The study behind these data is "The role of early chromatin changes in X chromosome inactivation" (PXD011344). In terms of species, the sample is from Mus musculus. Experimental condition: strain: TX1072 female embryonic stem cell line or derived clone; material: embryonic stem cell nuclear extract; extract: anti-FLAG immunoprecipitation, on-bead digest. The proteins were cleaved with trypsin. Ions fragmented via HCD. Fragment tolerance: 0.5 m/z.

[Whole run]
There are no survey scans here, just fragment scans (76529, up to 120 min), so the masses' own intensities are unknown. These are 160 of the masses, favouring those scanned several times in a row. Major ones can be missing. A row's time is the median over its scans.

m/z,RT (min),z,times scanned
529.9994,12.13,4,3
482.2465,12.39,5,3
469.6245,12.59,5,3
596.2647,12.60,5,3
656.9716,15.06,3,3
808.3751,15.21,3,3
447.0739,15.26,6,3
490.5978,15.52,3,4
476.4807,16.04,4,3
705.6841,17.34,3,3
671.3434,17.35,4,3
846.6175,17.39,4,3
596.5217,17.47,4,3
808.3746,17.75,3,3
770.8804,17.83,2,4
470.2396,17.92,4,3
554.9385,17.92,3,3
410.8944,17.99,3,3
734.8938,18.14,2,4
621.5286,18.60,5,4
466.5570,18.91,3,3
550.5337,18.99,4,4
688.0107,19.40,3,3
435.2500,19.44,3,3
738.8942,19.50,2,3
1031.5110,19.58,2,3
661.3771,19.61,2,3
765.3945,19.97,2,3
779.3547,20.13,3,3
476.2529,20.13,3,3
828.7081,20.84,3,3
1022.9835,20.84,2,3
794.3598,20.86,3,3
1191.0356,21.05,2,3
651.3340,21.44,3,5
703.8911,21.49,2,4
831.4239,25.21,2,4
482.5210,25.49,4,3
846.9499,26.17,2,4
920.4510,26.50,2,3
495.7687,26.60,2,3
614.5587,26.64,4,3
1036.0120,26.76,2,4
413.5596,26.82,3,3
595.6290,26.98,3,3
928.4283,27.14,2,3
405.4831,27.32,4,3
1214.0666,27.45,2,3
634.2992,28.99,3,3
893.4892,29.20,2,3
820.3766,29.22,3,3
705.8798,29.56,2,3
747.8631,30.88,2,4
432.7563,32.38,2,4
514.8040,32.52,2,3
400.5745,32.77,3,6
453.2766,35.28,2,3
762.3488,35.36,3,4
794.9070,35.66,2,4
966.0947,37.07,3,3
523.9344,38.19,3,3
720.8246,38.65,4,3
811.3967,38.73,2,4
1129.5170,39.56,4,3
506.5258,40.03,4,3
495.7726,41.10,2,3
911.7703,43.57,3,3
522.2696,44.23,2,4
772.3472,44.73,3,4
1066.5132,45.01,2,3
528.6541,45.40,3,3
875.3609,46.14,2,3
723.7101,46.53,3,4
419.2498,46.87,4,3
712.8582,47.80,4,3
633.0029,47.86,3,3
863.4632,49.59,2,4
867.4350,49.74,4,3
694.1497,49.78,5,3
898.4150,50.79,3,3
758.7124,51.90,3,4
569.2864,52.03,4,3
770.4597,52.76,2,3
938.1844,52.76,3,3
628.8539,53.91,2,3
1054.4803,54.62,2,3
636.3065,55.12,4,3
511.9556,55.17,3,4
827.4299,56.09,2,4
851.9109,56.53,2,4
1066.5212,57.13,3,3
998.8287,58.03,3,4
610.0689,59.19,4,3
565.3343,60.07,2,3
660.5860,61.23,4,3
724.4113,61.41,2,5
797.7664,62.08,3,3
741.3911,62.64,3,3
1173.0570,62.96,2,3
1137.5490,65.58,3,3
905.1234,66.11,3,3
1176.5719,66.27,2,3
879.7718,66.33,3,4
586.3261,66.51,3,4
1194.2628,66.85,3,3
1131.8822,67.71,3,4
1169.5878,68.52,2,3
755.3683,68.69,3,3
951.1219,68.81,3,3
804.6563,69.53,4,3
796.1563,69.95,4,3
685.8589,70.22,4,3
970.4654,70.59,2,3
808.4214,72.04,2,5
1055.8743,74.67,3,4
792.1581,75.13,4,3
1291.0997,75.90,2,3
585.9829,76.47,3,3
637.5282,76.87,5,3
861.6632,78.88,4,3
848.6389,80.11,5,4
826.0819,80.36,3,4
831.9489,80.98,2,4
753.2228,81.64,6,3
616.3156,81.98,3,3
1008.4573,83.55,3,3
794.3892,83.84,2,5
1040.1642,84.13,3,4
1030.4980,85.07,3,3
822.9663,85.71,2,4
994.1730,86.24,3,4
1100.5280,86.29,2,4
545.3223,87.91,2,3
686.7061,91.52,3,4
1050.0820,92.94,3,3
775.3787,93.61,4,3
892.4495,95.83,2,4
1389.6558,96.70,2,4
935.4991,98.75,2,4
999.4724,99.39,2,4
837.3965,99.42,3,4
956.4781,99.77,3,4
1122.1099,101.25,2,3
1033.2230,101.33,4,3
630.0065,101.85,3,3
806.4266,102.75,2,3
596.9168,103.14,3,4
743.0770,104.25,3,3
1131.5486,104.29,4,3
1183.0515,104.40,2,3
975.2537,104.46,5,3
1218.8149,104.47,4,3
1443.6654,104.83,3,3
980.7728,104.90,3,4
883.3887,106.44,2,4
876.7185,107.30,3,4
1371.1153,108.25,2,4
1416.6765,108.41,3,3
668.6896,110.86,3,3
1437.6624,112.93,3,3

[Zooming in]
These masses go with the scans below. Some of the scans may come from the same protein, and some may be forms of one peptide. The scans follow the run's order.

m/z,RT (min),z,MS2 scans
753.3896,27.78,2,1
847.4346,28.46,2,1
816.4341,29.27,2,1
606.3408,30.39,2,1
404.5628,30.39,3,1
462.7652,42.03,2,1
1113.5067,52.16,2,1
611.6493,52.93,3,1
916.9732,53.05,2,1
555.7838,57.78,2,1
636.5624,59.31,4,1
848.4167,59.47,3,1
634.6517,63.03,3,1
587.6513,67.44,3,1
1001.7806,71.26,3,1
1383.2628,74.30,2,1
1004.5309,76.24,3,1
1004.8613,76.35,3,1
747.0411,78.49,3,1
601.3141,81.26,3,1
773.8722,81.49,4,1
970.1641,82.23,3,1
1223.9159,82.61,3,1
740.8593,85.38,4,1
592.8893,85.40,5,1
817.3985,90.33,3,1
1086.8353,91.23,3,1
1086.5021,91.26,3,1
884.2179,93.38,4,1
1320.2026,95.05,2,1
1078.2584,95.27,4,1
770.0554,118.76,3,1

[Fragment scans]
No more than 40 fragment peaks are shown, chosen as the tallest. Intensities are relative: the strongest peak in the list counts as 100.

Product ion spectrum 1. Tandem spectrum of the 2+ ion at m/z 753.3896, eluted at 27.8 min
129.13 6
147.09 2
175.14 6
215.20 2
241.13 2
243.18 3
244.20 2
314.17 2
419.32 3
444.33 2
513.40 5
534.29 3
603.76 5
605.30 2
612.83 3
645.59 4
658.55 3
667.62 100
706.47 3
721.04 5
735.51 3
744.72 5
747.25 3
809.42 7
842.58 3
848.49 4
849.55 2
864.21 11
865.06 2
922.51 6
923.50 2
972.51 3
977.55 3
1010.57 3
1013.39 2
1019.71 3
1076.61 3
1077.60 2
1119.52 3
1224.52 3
Peptide call: GDTRVEGQEFIVR - 0.99
From: Unconventional myosin-X (Myo10, F8VQB6)
Peaks accounted for: 667.62 y11++, 175.14 y1, 848.49 y7, 1076.61 y9, 972.51 b9, 977.55 y8, 1119.52 b10, 534.29 y4, 849.55 y7 13C, 1077.60 y9 13C

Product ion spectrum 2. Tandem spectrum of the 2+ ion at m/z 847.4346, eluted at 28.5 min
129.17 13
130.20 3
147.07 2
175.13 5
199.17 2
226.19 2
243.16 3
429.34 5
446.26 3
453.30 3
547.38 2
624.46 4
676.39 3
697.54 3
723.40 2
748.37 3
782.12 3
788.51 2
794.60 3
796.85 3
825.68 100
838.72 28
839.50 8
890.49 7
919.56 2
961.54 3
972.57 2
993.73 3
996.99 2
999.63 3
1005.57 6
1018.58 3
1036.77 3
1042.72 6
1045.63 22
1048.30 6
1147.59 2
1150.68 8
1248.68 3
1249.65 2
Peptide call: TPSSFRQPFVTPSSR - 0.99
From: Nuclear pore complex protein Nup107 (Nup107, Q8BH74)
Peaks accounted for: 838.72 parent-H2O++, 890.49 y8, 175.13 y1, 429.34 y4-NH3, 1018.58 y9, 446.26 y4, 676.39 b6, 1248.68 b11, 796.85 y14++, 748.37 y13++, 1147.59 b10, 199.17 b2, 1249.65 b11 13C, 547.38 y5

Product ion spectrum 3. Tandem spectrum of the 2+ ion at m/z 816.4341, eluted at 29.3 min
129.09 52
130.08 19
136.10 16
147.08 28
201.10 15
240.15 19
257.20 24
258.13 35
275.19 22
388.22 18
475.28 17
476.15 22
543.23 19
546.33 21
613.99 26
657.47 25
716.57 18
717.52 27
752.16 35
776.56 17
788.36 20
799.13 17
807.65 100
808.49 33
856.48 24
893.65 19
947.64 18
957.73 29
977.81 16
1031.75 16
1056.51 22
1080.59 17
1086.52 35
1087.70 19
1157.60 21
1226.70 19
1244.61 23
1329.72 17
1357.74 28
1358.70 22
Peptide call: ERQELSLTEASLQK - 0.99
From: Unconventional myosin-X (Myo10, F8VQB6)
Peaks accounted for: 807.65 parent-H2O++, 129.09 y1-H2O, 1086.52 b9, 258.13 a2, 752.16 y13++, 1357.74 b12, 147.08 y1, 257.20 y2-H2O, 856.48 b7, 1244.61 b11, 275.19 y2, 1358.70 b12 13C, 546.33 y5, 1157.60 b10, 1226.70 b11-H2O, 1087.70 b9 13C, 543.23 b4, 388.22 y3, 776.56 y7, 475.28 y4, 1329.72 y12-NH3 or a12

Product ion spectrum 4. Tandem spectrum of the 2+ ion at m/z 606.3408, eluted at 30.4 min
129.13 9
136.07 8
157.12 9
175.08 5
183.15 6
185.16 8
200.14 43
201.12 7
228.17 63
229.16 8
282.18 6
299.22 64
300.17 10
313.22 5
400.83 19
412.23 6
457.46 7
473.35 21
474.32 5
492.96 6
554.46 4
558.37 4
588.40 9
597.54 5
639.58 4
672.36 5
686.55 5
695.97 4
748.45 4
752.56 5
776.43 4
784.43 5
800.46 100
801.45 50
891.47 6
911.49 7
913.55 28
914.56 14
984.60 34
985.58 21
Peptide call: NLALPDDIRGK - 0.99
From: Unconventional myosin-X (Myo10, F8VQB6)
Peaks accounted for: 800.46 y7, 299.22 b3, 228.17 b2, 801.45 y7 13C, 200.14 a2, 984.60 y9, 913.55 y8, 473.35 y4, 985.58 y9 13C, 400.83 y7++, 914.56 y8 13C, 588.40 y5, 129.13 y1-H2O, 457.46 y8++, 412.23 b4, 282.18 b3-NH3, 492.96 y9++, 597.54 parent-H2O++, 474.32 y4 13C

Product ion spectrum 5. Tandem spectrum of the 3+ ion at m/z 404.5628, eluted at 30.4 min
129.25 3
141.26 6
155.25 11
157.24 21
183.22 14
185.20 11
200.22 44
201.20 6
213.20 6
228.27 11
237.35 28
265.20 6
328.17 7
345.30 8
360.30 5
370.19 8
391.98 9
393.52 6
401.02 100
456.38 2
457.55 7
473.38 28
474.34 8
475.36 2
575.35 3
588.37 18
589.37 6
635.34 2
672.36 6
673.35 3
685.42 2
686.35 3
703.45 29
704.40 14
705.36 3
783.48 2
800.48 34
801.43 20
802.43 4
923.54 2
The same neutral mass as scan 4, at another charge and at about the same time. The peaks in common include scan 4's b2, y4, y5, y7, y7++ and y8++.
Peptide call: NLALPDDIRGK - 0.99
From: Unconventional myosin-X (Myo10, F8VQB6)
Peaks accounted for: 401.02 y7++, 200.22 a2, 800.48 y7, 703.45 y6, 237.35 y4++, 473.38 y4, 801.43 y7 13C, 588.37 y5, 704.40 y6 13C, 228.27 b2, 391.98 y7-H2O++, 474.34 y4 13C, 370.19 b7++, 457.55 y8++, 589.37 y5 13C, 360.30 y3, 686.35 y6-NH3, 456.38 y4-NH3, 685.42 y6-H2O, 783.48 y7-NH3

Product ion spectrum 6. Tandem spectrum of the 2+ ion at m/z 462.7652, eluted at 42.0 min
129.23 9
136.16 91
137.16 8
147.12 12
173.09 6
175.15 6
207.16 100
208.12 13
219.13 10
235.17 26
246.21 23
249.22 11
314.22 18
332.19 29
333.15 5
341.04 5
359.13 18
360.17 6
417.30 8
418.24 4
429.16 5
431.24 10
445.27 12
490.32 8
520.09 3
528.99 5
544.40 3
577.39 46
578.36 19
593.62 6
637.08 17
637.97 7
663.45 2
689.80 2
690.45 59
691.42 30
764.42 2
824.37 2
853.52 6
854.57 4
Peptide call: AYISMIVK - 0.99
From: Unconventional myosin-X (Myo10, F8VQB6)
Peaks accounted for: 207.16 a2, 136.16 Y immonium, 690.45 y6, 577.39 y5, 691.42 y6 13C, 235.17 b2, 246.21 y2, 578.36 y5 13C, 147.12 y1, 417.30 b4-H2O, 490.32 y4, 853.52 y7, 854.57 y7 13C

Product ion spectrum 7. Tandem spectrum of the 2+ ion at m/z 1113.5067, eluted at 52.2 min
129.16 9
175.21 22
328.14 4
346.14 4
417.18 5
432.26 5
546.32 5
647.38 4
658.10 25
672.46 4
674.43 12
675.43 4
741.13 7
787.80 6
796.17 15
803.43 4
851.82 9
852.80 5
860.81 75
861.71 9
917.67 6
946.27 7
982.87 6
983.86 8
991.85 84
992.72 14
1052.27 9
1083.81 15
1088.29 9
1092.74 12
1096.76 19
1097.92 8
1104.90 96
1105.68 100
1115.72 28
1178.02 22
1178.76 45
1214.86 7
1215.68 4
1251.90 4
Peptide call: [+42.0106]-SDFDEFERQLNENKQER - 0.99
From: Splicing factor U2AF 65 kDa subunit (U2af2, P26369)
Peaks accounted for: 1104.90 parent-H2O++, 991.85 y15++, 860.81 y13++, 658.10 y10++, 175.21 y1, 796.17 y12++, 674.43 y5, 917.67 y7, 432.26 y3, 803.43 y6, 675.43 y5 13C

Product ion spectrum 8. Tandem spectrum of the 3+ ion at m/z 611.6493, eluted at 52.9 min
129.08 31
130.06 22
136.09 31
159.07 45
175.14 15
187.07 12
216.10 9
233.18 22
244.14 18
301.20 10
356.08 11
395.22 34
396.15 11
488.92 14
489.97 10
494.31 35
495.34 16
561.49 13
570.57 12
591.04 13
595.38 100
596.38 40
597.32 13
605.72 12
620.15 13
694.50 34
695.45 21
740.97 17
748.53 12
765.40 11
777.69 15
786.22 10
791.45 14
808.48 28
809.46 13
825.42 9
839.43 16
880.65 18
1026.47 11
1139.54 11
Peptide call: IFKETGYWNVTVYGR - 0.99
From: Unconventional myosin-X (Myo10, F8VQB6)
Peaks accounted for: 595.38 y5, 159.07 W immonium, 596.38 y5 13C, 494.31 y4, 395.22 y3, 694.50 y6, 136.09 Y immonium, 808.48 y7, 233.18 a2, 495.34 y4 13C, 839.43 b7, 175.14 y1, 791.45 y7-NH3, 488.92 y8-H2O++, 620.15 b10++, 809.46 y7 13C, 561.49 b9-H2O++, 570.57 b9++ or y9-H2O++, 605.72 parent-H2O+++, 396.15 y3 13C, 1139.54 b9

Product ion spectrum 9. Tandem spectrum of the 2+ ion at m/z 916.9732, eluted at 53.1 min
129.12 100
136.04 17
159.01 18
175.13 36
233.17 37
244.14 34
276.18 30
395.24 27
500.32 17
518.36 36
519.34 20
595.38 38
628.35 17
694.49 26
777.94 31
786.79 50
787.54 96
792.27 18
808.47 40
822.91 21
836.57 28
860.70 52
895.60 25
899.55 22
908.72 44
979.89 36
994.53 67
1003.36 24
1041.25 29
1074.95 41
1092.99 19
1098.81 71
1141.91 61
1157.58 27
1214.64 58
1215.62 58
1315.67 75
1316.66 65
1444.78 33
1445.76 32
Same neutral mass as scan 8, in a different charge state and at about the same time. The peaks in common include that scan's y1, y3, y5, y6 and y7.
Peptide call: IFKETGYWNVTVYGR - 0.99
From: Unconventional myosin-X (Myo10, F8VQB6)
Peaks accounted for: 1315.67 y11, 994.53 y8, 1316.66 y11 13C, 1214.64 y10, 860.70 y14++, 786.79 y13++, 808.47 y7, 595.38 y5, 233.17 a2, 518.36 b4, 175.13 y1, 1444.78 y12, 1445.76 y12 13C, 1157.58 y9, 395.24 y3, 694.49 y6, 159.01 W immonium, 136.04 Y immonium, 500.32 b4-H2O

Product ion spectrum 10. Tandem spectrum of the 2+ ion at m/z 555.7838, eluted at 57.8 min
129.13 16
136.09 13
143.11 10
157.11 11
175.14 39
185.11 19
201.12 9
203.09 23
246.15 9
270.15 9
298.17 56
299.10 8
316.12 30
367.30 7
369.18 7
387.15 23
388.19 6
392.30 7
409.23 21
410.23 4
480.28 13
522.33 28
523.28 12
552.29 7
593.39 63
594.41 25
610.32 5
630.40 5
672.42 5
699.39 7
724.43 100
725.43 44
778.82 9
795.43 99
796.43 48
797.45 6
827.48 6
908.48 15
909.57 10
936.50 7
Peptide call: DSLAMALYAR - 0.99
From: Unconventional myosin-X (Myo10, F8VQB6)
Peaks accounted for: 724.43 y6, 795.43 y7, 593.39 y5, 298.17 b3-H2O, 796.43 y7 13C, 725.43 y6 13C, 175.14 y1, 316.12 b3, 522.33 y4, 594.41 y5 13C, 203.09 b2, 387.15 b4, 409.23 y3, 185.11 b2-H2O, 908.48 y8, 136.09 Y immonium, 523.28 y4 13C, 157.11 y1-H2O, 909.57 y8 13C, 246.15 y2, 369.18 b4-H2O, 936.50 b9, 392.30 y3-NH3, 388.19 b4 13C, 410.23 y3 13C

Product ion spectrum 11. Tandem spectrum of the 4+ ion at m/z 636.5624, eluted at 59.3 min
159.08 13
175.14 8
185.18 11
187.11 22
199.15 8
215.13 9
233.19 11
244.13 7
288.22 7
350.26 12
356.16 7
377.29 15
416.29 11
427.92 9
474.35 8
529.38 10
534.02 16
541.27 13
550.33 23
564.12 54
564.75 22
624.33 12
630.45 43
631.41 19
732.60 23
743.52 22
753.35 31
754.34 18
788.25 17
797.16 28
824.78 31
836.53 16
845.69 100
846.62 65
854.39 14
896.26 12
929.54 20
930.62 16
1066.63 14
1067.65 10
Peptide call: VLHCNADTPEEMHHWITLLQR - 0.99
From: Unconventional myosin-X (Myo10, F8VQB6)
Peaks accounted for: 845.69 y13++, 564.12 y13+++, 630.45 y5, 753.35 b7, 797.16 y12++, 732.60 y11++, 550.33 b5-NH3, 743.52 y6, 929.54 y7, 631.41 y5 13C, 754.34 b7 13C, 836.53 y13-H2O++ or b8-H2O, 534.02 y8++, 377.29 b7++, 1066.63 y8, 854.39 b8, 159.08 W immonium, 350.26 b3, 896.26 y14++, 416.29 y3, 185.18 a2, 1067.65 y8 13C, 529.38 y4, 427.92 b8++, 175.14 y1

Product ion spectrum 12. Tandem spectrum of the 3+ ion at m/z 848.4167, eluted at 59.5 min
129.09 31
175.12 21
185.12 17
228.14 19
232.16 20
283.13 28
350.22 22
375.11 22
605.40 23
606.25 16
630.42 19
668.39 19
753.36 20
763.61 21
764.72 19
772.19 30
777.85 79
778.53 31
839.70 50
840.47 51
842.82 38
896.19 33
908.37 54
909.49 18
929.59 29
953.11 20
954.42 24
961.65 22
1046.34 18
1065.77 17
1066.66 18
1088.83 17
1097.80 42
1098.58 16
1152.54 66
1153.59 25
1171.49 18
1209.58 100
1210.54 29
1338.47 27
The same neutral mass as scan 11, in a different charge state and at about the same time. The peaks in common include scan 11's b3, b7, y1, y5, y7, y8 and y14++.
Peptide call: VLHCNADTPEEMHHWITLLQR - 0.90
From: Unconventional myosin-X (Myo10, F8VQB6)
Peaks accounted for: 1209.58 b11, 777.85 y19+++, 1097.80 y18++, 842.82 parent-H2O+++, 896.19 y14++, 1210.54 b11 13C, 929.59 y7, 605.40 b11++, 350.22 b3, 175.12 y1, 753.36 b7, 630.42 y5, 1046.34 y17++, 1066.66 y8, 185.12 a2

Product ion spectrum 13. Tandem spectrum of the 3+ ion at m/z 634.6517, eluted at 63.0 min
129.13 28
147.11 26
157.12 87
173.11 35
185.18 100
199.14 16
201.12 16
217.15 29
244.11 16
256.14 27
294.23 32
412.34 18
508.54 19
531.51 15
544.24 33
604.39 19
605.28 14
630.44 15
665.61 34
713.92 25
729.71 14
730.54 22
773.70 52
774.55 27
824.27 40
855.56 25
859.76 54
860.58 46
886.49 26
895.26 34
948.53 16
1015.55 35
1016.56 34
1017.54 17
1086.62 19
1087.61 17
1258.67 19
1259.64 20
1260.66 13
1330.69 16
Peptide call: LAATSEAGDAPWKFYFK - 0.99
From: Unconventional myosin-X (Myo10, F8VQB6)
Peaks accounted for: 185.18 b2, 157.12 a2, 859.76 y15++, 773.70 y13++, 824.27 y14++, 1015.55 y7, 665.61 y11++, 895.26 y16++, 544.24 y8++, 294.23 y2, 129.13 y1-H2O, 256.14 b3, 147.11 y1, 1258.67 y10, 1086.62 y8, 604.39 y4, 508.54 y7++, 1087.61 y8 13C, 729.71 y12++

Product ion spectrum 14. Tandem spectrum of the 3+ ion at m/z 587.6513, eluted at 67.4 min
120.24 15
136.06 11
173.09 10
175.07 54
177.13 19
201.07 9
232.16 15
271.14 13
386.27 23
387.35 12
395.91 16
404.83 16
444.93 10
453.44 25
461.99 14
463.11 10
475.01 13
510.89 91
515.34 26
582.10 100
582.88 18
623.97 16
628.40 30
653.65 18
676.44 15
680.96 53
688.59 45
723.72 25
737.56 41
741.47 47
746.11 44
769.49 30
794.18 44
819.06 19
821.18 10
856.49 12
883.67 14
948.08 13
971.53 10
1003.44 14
Peptide call: NRDTFRDDLLNLLR - 0.99
From: Unconventional myosin-X (Myo10, F8VQB6)
Peaks accounted for: 510.89 b8++, 175.07 y1, 680.96 b11++, 741.47 y6, 688.59 y11++, 794.18 b13++, 746.11 y12++, 737.56 b12++, 628.40 y5, 515.34 y4, 453.44 b7++, 386.27 b3, 623.97 b10++, 395.91 b6++, 1003.44 b8-NH3, 271.14 b2, 856.49 y7, 136.06 b2++, 971.53 y8, 201.07 y3++

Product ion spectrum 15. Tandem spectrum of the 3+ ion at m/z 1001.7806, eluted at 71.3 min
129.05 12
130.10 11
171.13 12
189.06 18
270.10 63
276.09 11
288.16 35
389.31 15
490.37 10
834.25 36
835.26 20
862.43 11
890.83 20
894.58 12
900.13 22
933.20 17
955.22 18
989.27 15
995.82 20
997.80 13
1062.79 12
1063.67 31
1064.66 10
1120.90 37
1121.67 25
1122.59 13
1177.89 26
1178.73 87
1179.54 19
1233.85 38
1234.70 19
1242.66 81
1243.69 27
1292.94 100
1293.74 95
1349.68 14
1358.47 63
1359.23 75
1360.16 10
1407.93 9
Peptide call: TSVMTQDDSEELPREYMEAN[+0.9840]WTLEK - 0.85
From: Nuclear pore complex protein Nup107 (Nup107, Q8BH74)
Peaks accounted for: 1292.94 y21++, 1178.73 y19++, 1242.66 y20++, 270.10 b3-H2O, 1358.47 y22++, 1120.90 y18++, 834.25 y13++, 288.16 b3, 1063.67 y17++, 995.82 parent-H2O+++, 890.83 y14++, 955.22 y15++, 189.06 b2, 389.31 y3, 1349.68 y22-H2O++, 129.05 y1-H2O, 171.13 b2-H2O, 276.09 y2, 862.43 y7, 490.37 y4, 1407.93 y23++

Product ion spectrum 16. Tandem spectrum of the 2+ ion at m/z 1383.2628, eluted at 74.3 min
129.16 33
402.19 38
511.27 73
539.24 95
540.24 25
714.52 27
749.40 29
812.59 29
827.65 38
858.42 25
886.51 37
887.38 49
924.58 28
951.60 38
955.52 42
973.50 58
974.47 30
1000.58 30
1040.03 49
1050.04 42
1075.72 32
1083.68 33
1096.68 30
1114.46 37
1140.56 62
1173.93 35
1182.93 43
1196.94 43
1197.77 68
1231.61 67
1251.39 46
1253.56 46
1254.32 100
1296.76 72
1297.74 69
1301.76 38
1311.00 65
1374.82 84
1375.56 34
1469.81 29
Peptide call: YTHHPLHSPLLPLPYGDINLNLLK - 0.99
From: Unconventional myosin-X (Myo10, F8VQB6)
Peaks accounted for: 539.24 b4, 511.27 a4, 1296.76 b11, 1297.74 b11 13C, 973.50 b8, 1251.39 y22++, 1182.93 y21++, 955.52 b8-H2O, 1301.76 y23++, 827.65 y7, 402.19 b3, 886.51 b7, 1114.46 y20++, 1083.68 b19++, 129.16 y1-H2O, 974.47 b8 13C, 1469.81 y13, 749.40 b6, 924.58 y8-H2O, 714.52 y6, 858.42 a7, 540.24 b4 13C

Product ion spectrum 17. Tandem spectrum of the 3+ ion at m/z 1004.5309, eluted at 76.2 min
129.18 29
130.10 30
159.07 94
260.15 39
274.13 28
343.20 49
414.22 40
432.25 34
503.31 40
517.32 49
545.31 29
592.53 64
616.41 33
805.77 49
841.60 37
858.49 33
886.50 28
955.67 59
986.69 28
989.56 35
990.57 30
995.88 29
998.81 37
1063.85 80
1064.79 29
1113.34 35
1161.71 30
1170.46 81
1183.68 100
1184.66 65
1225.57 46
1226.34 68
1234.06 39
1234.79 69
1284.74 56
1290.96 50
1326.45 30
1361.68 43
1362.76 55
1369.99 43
Peptide call: WSSAIQNVTDTKAPIDTPTQQLIQDIK - 0.99
From: Unconventional myosin-X (Myo10, F8VQB6)
Peaks accounted for: 1183.68 y10, 159.07 W immonium, 1170.46 y21++, 1063.85 y19++, 1184.66 y10 13C, 592.53 y10++, 955.67 y17++, 1284.74 y11, 1290.96 y23++, 343.20 b3-H2O, 805.77 y14++, 1369.99 y25++, 414.22 b4-H2O, 503.31 y4, 1234.06 y22++, 260.15 y2, 998.81 parent-H2O+++, 1113.34 y20++, 432.25 b4, 616.41 y5, 1326.45 y24++, 130.10 y1-NH3, 129.18 y1-H2O, 545.31 b5, 274.13 b2, 886.50 b8

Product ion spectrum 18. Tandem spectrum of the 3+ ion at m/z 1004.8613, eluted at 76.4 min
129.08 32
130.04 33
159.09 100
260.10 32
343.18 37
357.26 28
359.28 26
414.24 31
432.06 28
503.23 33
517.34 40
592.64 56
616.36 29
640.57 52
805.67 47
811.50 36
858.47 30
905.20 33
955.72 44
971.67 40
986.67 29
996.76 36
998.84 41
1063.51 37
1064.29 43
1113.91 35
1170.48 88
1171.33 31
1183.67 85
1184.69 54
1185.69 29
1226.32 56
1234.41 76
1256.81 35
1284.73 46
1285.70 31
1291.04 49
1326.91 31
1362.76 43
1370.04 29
Peptide call: WSSAIQNVTDTKAPIDTPTQQ[+0.9840]LIQDIK - 0.40; else WSSAIQNVTDTKAPIDTPTQQLIQDIK as its M+1 isotope - 0.40; else WSSAIQNVTDTKAPIDTPTQ[+0.9840]QLIQDIK - 0.05
From: Unconventional myosin-X (Myo10, F8VQB6)
Peaks accounted for under the best match: 159.09 W immonium, 1170.48 y21++, 1234.41 y22++, 1291.04 y23++, 1064.29 y19++, 998.84 parent-H2O+++, 343.18 b3-H2O, 1113.91 y20++, 503.23 y4, 129.08 y1-H2O, 260.10 y2, 1326.91 y24++, 858.47 y7, 616.36 y5, 1370.04 y25++, 986.67 y8, 357.26 y3-H2O, 432.06 b4

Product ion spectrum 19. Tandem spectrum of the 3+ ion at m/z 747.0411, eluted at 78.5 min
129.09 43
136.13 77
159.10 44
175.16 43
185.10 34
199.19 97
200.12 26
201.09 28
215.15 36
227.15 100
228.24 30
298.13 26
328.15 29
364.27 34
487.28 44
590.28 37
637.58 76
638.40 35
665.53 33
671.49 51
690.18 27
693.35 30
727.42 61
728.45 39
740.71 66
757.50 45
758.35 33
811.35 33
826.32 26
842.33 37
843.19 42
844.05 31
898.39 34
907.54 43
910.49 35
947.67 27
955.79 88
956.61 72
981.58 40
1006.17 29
Peptide call: LLTPEAVEGWSDLVHCPSQR as its M+2 isotope - 0.99
From: Divergent protein kinase domain 2A (Dipk2a, Q3USZ8)
Peaks accounted for: 227.15 b2, 199.19 a2, 955.79 y17++, 637.58 y17+++, 740.71 parent-H2O+++, 727.42 y6, 757.50 y13++, 159.10 W immonium, 487.28 y4, 175.16 y1, 842.33 y15++, 590.28 y5, 910.49 b9, 364.27 y6++, 1006.17 y18++, 328.15 b3, 826.32 y7

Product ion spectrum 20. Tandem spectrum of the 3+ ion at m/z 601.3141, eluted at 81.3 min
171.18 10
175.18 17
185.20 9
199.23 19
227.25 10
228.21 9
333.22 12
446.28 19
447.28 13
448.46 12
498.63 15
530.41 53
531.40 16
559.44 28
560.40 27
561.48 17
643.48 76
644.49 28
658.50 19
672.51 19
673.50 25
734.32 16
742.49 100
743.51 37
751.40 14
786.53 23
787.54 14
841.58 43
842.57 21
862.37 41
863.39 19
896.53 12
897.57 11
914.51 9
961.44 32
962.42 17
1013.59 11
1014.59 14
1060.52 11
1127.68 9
Peptide call: MPDQFDQVVVLNQLR - 0.99
From: Unconventional myosin-X (Myo10, F8VQB6)
Peaks accounted for: 742.49 y6, 643.48 y5, 530.41 y4, 841.58 y7, 862.37 b7, 743.51 y6 13C, 961.44 b8, 644.49 y5 13C, 842.57 y7 13C, 863.39 b7 13C, 175.18 y1, 962.42 b8 13C, 734.32 b6, 531.40 y4 13C, 1060.52 b9

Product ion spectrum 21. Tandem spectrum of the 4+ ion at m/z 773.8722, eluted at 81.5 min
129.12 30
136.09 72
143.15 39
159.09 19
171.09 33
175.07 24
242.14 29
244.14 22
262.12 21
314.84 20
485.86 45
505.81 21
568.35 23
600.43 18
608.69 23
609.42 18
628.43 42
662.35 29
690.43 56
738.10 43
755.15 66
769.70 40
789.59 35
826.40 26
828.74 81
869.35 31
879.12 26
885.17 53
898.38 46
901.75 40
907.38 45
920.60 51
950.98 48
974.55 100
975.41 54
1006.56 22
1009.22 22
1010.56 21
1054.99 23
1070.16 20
Peptide call: GLAMEDSRNMFALFEYNGQVDKAIESR as its M+1 isotope - 0.85
From: Unconventional myosin-X (Myo10, F8VQB6)
Peaks accounted for: 974.55 b9 or y25+++, 828.74 y14++, 136.09 Y immonium, 755.15 y13++, 690.43 y12++, 885.17 y15++, 920.60 y16++, 950.98 y24+++, 907.38 y23+++, 143.15 a2, 171.09 b2, 662.35 b12++, 242.14 b3, 175.07 y1, 244.14 y2-H2O, 262.12 y2

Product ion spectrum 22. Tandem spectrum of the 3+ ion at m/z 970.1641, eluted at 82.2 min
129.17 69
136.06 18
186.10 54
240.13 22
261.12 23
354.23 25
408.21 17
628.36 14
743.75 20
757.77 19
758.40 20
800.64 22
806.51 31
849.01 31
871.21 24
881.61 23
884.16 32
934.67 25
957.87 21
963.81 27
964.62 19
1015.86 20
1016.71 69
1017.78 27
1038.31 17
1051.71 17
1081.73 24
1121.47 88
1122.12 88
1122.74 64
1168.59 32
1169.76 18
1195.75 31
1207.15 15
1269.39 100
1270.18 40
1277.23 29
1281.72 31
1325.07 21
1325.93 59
Peptide call: GEGKPLEVFQYEHILSFGAPLANTYK - 0.90
From: Unconventional myosin-X (Myo10, F8VQB6)
Peaks accounted for: 1269.39 y22++, 1016.71 b18++, 129.17 y1-H2O, 1168.59 y11, 1281.72 y12, 806.51 y7, 354.23 b4-H2O, 934.67 y9, 1081.73 y10, 871.21 b15++, 757.77 b13++ or y14-H2O++, 136.06 Y immonium, 1169.76 y11 13C

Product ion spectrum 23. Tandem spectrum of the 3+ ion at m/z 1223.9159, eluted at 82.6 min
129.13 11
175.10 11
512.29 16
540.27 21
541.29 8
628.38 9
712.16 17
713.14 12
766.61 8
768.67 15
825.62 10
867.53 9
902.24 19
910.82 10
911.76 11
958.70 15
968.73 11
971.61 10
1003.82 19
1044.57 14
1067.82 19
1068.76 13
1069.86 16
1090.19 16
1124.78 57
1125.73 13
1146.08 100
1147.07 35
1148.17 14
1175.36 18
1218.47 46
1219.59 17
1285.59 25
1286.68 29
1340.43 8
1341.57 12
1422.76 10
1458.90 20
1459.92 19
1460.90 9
Peptide call: VTAMHPLHEEGVDDMASLAELHGGSIMYNLFQR as its M+1 isotope - 0.85
From: Unconventional myosin-X (Myo10, F8VQB6)
Peaks accounted for: 1285.59 y11, 540.27 b5, 1003.82 y18++, 1067.82 b20++, 712.16 b20+++ or y12++, 512.29 a5, 1069.86 y19++, 768.67 y13++, 958.70 b18-H2O++, 175.10 y1, 968.73 y17++, 910.82 b17++, 1422.76 y12, 971.61 y7, 867.53 b16++, 766.61 b14++, 541.29 b5 13C, 1340.43 b26-H2O++

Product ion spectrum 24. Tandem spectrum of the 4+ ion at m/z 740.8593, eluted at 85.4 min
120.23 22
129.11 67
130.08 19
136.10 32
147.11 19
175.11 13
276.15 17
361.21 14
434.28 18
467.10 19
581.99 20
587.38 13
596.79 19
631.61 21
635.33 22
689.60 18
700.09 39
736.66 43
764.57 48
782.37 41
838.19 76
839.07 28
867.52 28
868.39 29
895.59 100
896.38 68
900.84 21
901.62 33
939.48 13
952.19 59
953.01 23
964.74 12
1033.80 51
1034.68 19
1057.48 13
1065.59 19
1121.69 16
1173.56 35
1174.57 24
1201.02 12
Peptide call: ESRFDFIYDLFEHVSSRNNQDTLK - 0.99
From: Unconventional myosin-X (Myo10, F8VQB6)
Peaks accounted for: 895.59 b7, 838.19 y14++, 129.11 y1-H2O, 952.19 y16++, 1033.80 y17++, 764.57 y13++, 736.66 parent-H2O++++, 782.37 b6, 700.09 y12++, 1173.56 b9, 136.10 Y immonium, 867.52 a7 or b21+++, 1174.57 b9 13C, 635.33 b5, 120.23 F immonium, 631.61 y11++, 581.99 y10++, 596.79 y15+++, 147.11 y1, 467.10 y12+++, 689.60 y17+++, 361.21 y3, 587.38 b9++ or y5-NH3, 1057.48 y9-H2O

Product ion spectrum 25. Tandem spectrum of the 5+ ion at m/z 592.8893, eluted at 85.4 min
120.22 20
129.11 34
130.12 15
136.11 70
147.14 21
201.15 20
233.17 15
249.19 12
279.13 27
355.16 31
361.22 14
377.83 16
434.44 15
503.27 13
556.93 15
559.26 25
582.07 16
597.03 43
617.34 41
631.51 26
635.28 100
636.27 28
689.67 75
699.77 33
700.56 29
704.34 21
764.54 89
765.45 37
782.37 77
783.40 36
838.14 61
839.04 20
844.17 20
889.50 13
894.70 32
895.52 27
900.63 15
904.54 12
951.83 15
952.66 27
The same neutral mass as scan 24, at another charge and at about the same time. Recurring here: scan 24's y10++, y11++, y12++, y13++, y14++, y15+++, y16++ and y17+++.
Peptide call: ESRFDFIYDLFEHVSSRNNQDTLK - 0.99
From: Unconventional myosin-X (Myo10, F8VQB6)
Peaks accounted for: 635.28 b5, 764.54 y13++, 782.37 b6, 689.67 y17+++, 136.11 Y immonium, 838.14 y14++, 597.03 y15+++, 617.34 b5-H2O, 783.40 b6 13C, 129.11 y1-H2O, 699.77 y12++, 894.70 y15++, 355.16 b3-H2O, 636.27 b5 13C, 631.51 y11++, 559.26 y14+++, 147.14 y1, 120.22 F immonium, 582.07 y10++, 951.83 y16++, 361.22 y3, 503.27 b4-NH3

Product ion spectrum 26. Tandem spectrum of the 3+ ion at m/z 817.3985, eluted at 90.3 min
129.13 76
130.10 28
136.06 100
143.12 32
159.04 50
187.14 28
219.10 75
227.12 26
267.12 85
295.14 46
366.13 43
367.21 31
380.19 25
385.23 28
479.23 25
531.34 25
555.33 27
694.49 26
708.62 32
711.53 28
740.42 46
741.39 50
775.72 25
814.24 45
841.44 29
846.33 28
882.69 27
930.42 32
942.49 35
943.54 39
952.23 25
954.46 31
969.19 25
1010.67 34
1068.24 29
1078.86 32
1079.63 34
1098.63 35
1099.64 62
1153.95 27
Peptide call: YMALIKEWPGYGSTLFDVECK - 0.90
From: Unconventional myosin-X (Myo10, F8VQB6)
Peaks accounted for: 136.06 Y immonium, 267.12 a2, 129.13 y1-H2O, 159.04 W immonium, 740.42 y6, 295.14 b2, 366.13 b3, 1098.63 y10, 708.62 y13++, 930.42 y16++, 1078.86 y19++, 954.46 y8, 479.23 b4

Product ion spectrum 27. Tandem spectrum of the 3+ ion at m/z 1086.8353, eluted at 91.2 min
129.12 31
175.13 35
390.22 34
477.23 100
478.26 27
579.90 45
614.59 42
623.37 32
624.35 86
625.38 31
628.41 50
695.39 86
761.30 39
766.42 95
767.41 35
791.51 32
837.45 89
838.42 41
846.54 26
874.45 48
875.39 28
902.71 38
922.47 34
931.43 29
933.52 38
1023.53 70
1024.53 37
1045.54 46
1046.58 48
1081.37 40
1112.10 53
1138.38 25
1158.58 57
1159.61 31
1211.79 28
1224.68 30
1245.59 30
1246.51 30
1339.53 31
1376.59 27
Peptide call: HTQSSGYLGNLSMVTNLDDSNWAAAFSSQR as its M+1 isotope - 0.80; else HTQSSGYLGNLSMVTN[+0.9840]LDDSNWAAAFSSQR - 0.10
A deamidated peptide is hard to tell from a heavier isotope of the unmodified one.
From: Nuclear pore complex protein Nup107 (Nup107, Q8BH74)
Peaks accounted for under the best match: 477.23 y4, 766.42 y7, 837.45 y8, 624.35 y5, 695.39 y6, 1023.53 y9, 1158.58 b11, 874.45 b8, 1045.54 b10, 579.90 b11++, 838.42 y8 13C, 761.30 b7, 902.71 b17++, 1024.53 y9 13C, 767.41 y7 13C, 175.13 y1, 390.22 y3, 623.37 b12++, 1339.53 y12, 1159.61 b11 13C, 625.38 y5 13C, 1246.51 b23++, 1224.68 y11, 1245.59 b12, 931.43 b9, 875.39 b8 13C, 1376.59 b13, 478.26 y4 13C

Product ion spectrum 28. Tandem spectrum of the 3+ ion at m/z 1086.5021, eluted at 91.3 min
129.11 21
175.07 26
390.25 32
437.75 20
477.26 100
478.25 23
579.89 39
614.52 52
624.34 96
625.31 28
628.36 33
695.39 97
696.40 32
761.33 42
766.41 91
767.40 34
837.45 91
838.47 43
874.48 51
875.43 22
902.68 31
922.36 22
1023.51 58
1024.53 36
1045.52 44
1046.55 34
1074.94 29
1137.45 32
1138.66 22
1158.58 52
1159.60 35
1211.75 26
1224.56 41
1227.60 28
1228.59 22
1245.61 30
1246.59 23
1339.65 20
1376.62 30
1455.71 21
Peptide call: HTQSSGYLGNLSMVTNLDDSNWAAAFSSQR - 0.99
From: Nuclear pore complex protein Nup107 (Nup107, Q8BH74)
Peaks accounted for: 477.26 y4, 695.39 y6, 624.34 y5, 837.45 y8, 766.41 y7, 1023.51 y9, 1158.58 b11, 874.48 b8, 1045.52 b10, 838.47 y8 13C, 761.33 b7, 1224.56 y11, 579.89 b11++, 1024.53 y9 13C, 1159.60 b11 13C, 767.40 y7 13C, 1046.55 b10 13C, 696.40 y6 13C, 1137.45 y10, 390.25 y3, 902.68 b17++, 1245.61 b12, 1376.62 b13, 1227.60 b12-H2O, 625.31 y5 13C, 175.07 y1, 478.25 y4 13C, 875.43 b8 13C, 437.75 b8++, 1339.65 y12

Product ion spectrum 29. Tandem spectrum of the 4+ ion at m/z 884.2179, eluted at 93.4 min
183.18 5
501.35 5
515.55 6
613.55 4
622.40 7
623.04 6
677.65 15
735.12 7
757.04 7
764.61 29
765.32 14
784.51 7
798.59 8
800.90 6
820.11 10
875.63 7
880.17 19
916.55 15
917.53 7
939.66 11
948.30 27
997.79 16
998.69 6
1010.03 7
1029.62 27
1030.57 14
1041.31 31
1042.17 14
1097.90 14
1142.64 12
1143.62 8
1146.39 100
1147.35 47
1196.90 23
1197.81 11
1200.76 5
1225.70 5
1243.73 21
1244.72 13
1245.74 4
Peptide call: SMILRGEEILTPLSVQQAVDSRDSLAMALYAR - 0.90
From: Unconventional myosin-X (Myo10, F8VQB6)
Peaks accounted for: 1146.39 y21++, 1041.31 y19++, 764.61 y21+++, 1029.62 b9, 948.30 y17++, 1196.90 y22++, 1243.73 b11, 880.17 parent-H2O++++, 997.79 y18++, 916.55 b8, 677.65 y12++, 1097.90 y20++, 1030.57 b9 13C, 1244.72 b11 13C, 1142.64 b10, 820.11 y15++, 1143.62 b10 13C, 917.53 b8 13C, 735.12 y13++, 784.51 y14++, 622.40 b11++, 515.55 b9++, 1225.70 b11-H2O

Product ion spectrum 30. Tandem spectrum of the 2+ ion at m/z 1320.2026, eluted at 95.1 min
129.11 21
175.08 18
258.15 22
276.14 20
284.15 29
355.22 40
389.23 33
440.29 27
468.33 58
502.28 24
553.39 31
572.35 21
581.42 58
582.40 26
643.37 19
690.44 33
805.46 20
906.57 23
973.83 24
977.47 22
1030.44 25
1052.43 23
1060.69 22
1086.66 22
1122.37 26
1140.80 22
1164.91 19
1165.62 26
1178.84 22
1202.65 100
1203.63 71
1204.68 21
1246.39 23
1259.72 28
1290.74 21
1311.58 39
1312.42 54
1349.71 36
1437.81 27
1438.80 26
Peptide call: LGLLALINEESHFPQATDSTLLEK - 0.99
From: Unconventional myosin-X (Myo10, F8VQB6)
Peaks accounted for: 1202.65 y11, 1203.63 y11 13C, 581.42 b6, 468.33 b5, 1311.58 parent-H2O++, 1349.71 y12, 389.23 y3, 690.44 y6, 553.39 a6, 284.15 b3, 1437.81 b13, 440.29 a5, 582.40 b6 13C, 1122.37 y20++, 1438.80 b13 13C, 502.28 y4, 906.57 y8, 1086.66 y19++, 977.47 y9, 258.15 y2-H2O, 1178.84 y21++, 1290.74 b12, 129.11 y1-H2O, 276.14 y2, 805.46 y7

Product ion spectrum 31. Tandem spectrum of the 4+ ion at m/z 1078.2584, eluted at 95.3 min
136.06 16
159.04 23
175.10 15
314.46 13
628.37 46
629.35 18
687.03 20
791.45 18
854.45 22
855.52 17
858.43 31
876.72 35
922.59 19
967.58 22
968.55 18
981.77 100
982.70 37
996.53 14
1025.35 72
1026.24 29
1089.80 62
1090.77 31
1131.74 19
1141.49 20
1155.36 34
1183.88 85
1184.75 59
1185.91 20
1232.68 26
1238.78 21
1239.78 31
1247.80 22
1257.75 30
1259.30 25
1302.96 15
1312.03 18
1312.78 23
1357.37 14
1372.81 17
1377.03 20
Peptide call: IPQDSIAEIYNQWEEQGMESPLPAEDDNAIREHLCIR - 0.90
From: Nuclear pore complex protein Nup107 (Nup107, Q8BH74)
Peaks accounted for: 981.77 y17++, 1183.88 y21++, 1025.35 y18++, 1089.80 y19++, 876.72 y15++, 1155.36 y20++, 1257.75 y32+++, 159.04 W immonium, 854.45 b8, 1247.80 y22++, 967.58 b9, 1238.78 y22-H2O++, 1377.03 y24++, 687.03 b12++, 1131.74 b19++, 1312.03 y23++, 1372.81 b12, 136.06 Y immonium, 175.10 y1

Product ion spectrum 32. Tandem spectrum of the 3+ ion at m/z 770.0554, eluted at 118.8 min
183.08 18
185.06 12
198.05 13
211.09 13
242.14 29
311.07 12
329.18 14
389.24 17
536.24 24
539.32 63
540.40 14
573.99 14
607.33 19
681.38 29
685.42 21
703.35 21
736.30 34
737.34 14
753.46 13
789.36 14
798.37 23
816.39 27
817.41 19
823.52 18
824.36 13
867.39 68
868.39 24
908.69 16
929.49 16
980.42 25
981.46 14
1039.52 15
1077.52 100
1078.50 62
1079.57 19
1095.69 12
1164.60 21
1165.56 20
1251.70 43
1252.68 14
Peptide call: TSSVEQAILQSSPIMEAFGNAK - 0.99
From: Unconventional myosin-X (Myo10, F8VQB6)
Peaks accounted for: 1077.52 y10, 867.39 y8, 539.32 y10++, 1078.50 y10 13C, 1251.70 y12, 736.30 y7, 681.38 y13-H2O++, 816.39 b8, 980.42 y9, 868.39 y8 13C, 536.24 y5, 798.37 b8-H2O, 703.35 b7, 1164.60 y11, 607.33 y6, 389.24 y4, 929.49 b9, 1039.52 b10-H2O, 737.34 y7 13C, 573.99 y11-H2O++, 981.46 y9 13C, 1252.68 y12 13C

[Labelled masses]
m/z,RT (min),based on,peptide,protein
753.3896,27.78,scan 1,GDTRVEGQEFIVR,Myo10
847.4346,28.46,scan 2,TPSSFRQPFVTPSSR,Nup107
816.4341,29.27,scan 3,ERQELSLTEASLQK,Myo10
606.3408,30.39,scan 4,NLALPDDIRGK,Myo10
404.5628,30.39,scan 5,NLALPDDIRGK,Myo10
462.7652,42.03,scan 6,AYISMIVK,Myo10
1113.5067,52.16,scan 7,[+42.0106]-SDFDEFERQLNENKQER,U2af2
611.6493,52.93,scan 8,IFKETGYWNVTVYGR,Myo10
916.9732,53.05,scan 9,IFKETGYWNVTVYGR,Myo10
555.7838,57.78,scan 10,DSLAMALYAR,Myo10
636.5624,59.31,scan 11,VLHCNADTPEEMHHWITLLQR,Myo10
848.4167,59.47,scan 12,VLHCNADTPEEMHHWITLLQR,Myo10
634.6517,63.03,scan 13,LAATSEAGDAPWKFYFK,Myo10
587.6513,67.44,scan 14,NRDTFRDDLLNLLR,Myo10
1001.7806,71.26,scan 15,TSVMTQDDSEELPREYMEAN[+0.9840]WTLEK,Nup107
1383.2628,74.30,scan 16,YTHHPLHSPLLPLPYGDINLNLLK,Myo10
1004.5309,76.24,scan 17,WSSAIQNVTDTKAPIDTPTQQLIQDIK,Myo10
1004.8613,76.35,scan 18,WSSAIQNVTDTKAPIDTPTQQ[+0.9840]LIQDIK (modification uncertain),Myo10
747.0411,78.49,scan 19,LLTPEAVEGWSDLVHCPSQR as its M+2 isotope,Dipk2a
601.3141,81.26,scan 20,MPDQFDQVVVLNQLR,Myo10
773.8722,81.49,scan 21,GLAMEDSRNMFALFEYNGQVDKAIESR as its M+1 isotope,Myo10
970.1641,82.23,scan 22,GEGKPLEVFQYEHILSFGAPLANTYK,Myo10
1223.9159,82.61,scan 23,VTAMHPLHEEGVDDMASLAELHGGSIMYNLFQR as its M+1 isotope,Myo10
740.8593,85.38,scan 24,ESRFDFIYDLFEHVSSRNNQDTLK,Myo10
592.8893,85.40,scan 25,ESRFDFIYDLFEHVSSRNNQDTLK,Myo10
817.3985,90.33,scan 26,YMALIKEWPGYGSTLFDVECK,Myo10
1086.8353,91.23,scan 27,HTQSSGYLGNLSMVTNLDDSNWAAAFSSQR as its M+1 isotope (uncertain),Nup107
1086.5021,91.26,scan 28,HTQSSGYLGNLSMVTNLDDSNWAAAFSSQR,Nup107
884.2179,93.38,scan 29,SMILRGEEILTPLSVQQAVDSRDSLAMALYAR,Myo10
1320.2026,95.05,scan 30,LGLLALINEESHFPQATDSTLLEK,Myo10
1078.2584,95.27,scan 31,IPQDSIAEIYNQWEEQGMESPLPAEDDNAIREHLCIR,Nup107
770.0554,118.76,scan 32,TSSVEQAILQSSPIMEAFGNAK,Myo10

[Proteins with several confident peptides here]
- Scans 1, 3, 4, 5, 6, 8, 9, 10, 11, 12, 13, 14, 16, 17, 18, 20, 21, 22, 23, 24, 25, 26, 29, 30 and 32: 20 peptides of Unconventional myosin-X (Myo10, F8VQB6). These scans cover residues 54-86, 190-211, 377-408, 500-523, 564-601, 644-658, 692-702, 904-917, 1365-1385, 1388-1400, 1461-1475, 1492-1518, 1539-1562, 1736-1762, 1775-1791, 1947-1967, 1990-2015 and 2039-2046 of its 2062 residues.
- Scans 2, 15, 27, 28 and 31: 4 peptides of Nuclear pore complex protein Nup107 (Nup107, Q8BH74). These scans cover residues 55-69, 90-119, 468-492 and 716-752 of its 926 residues.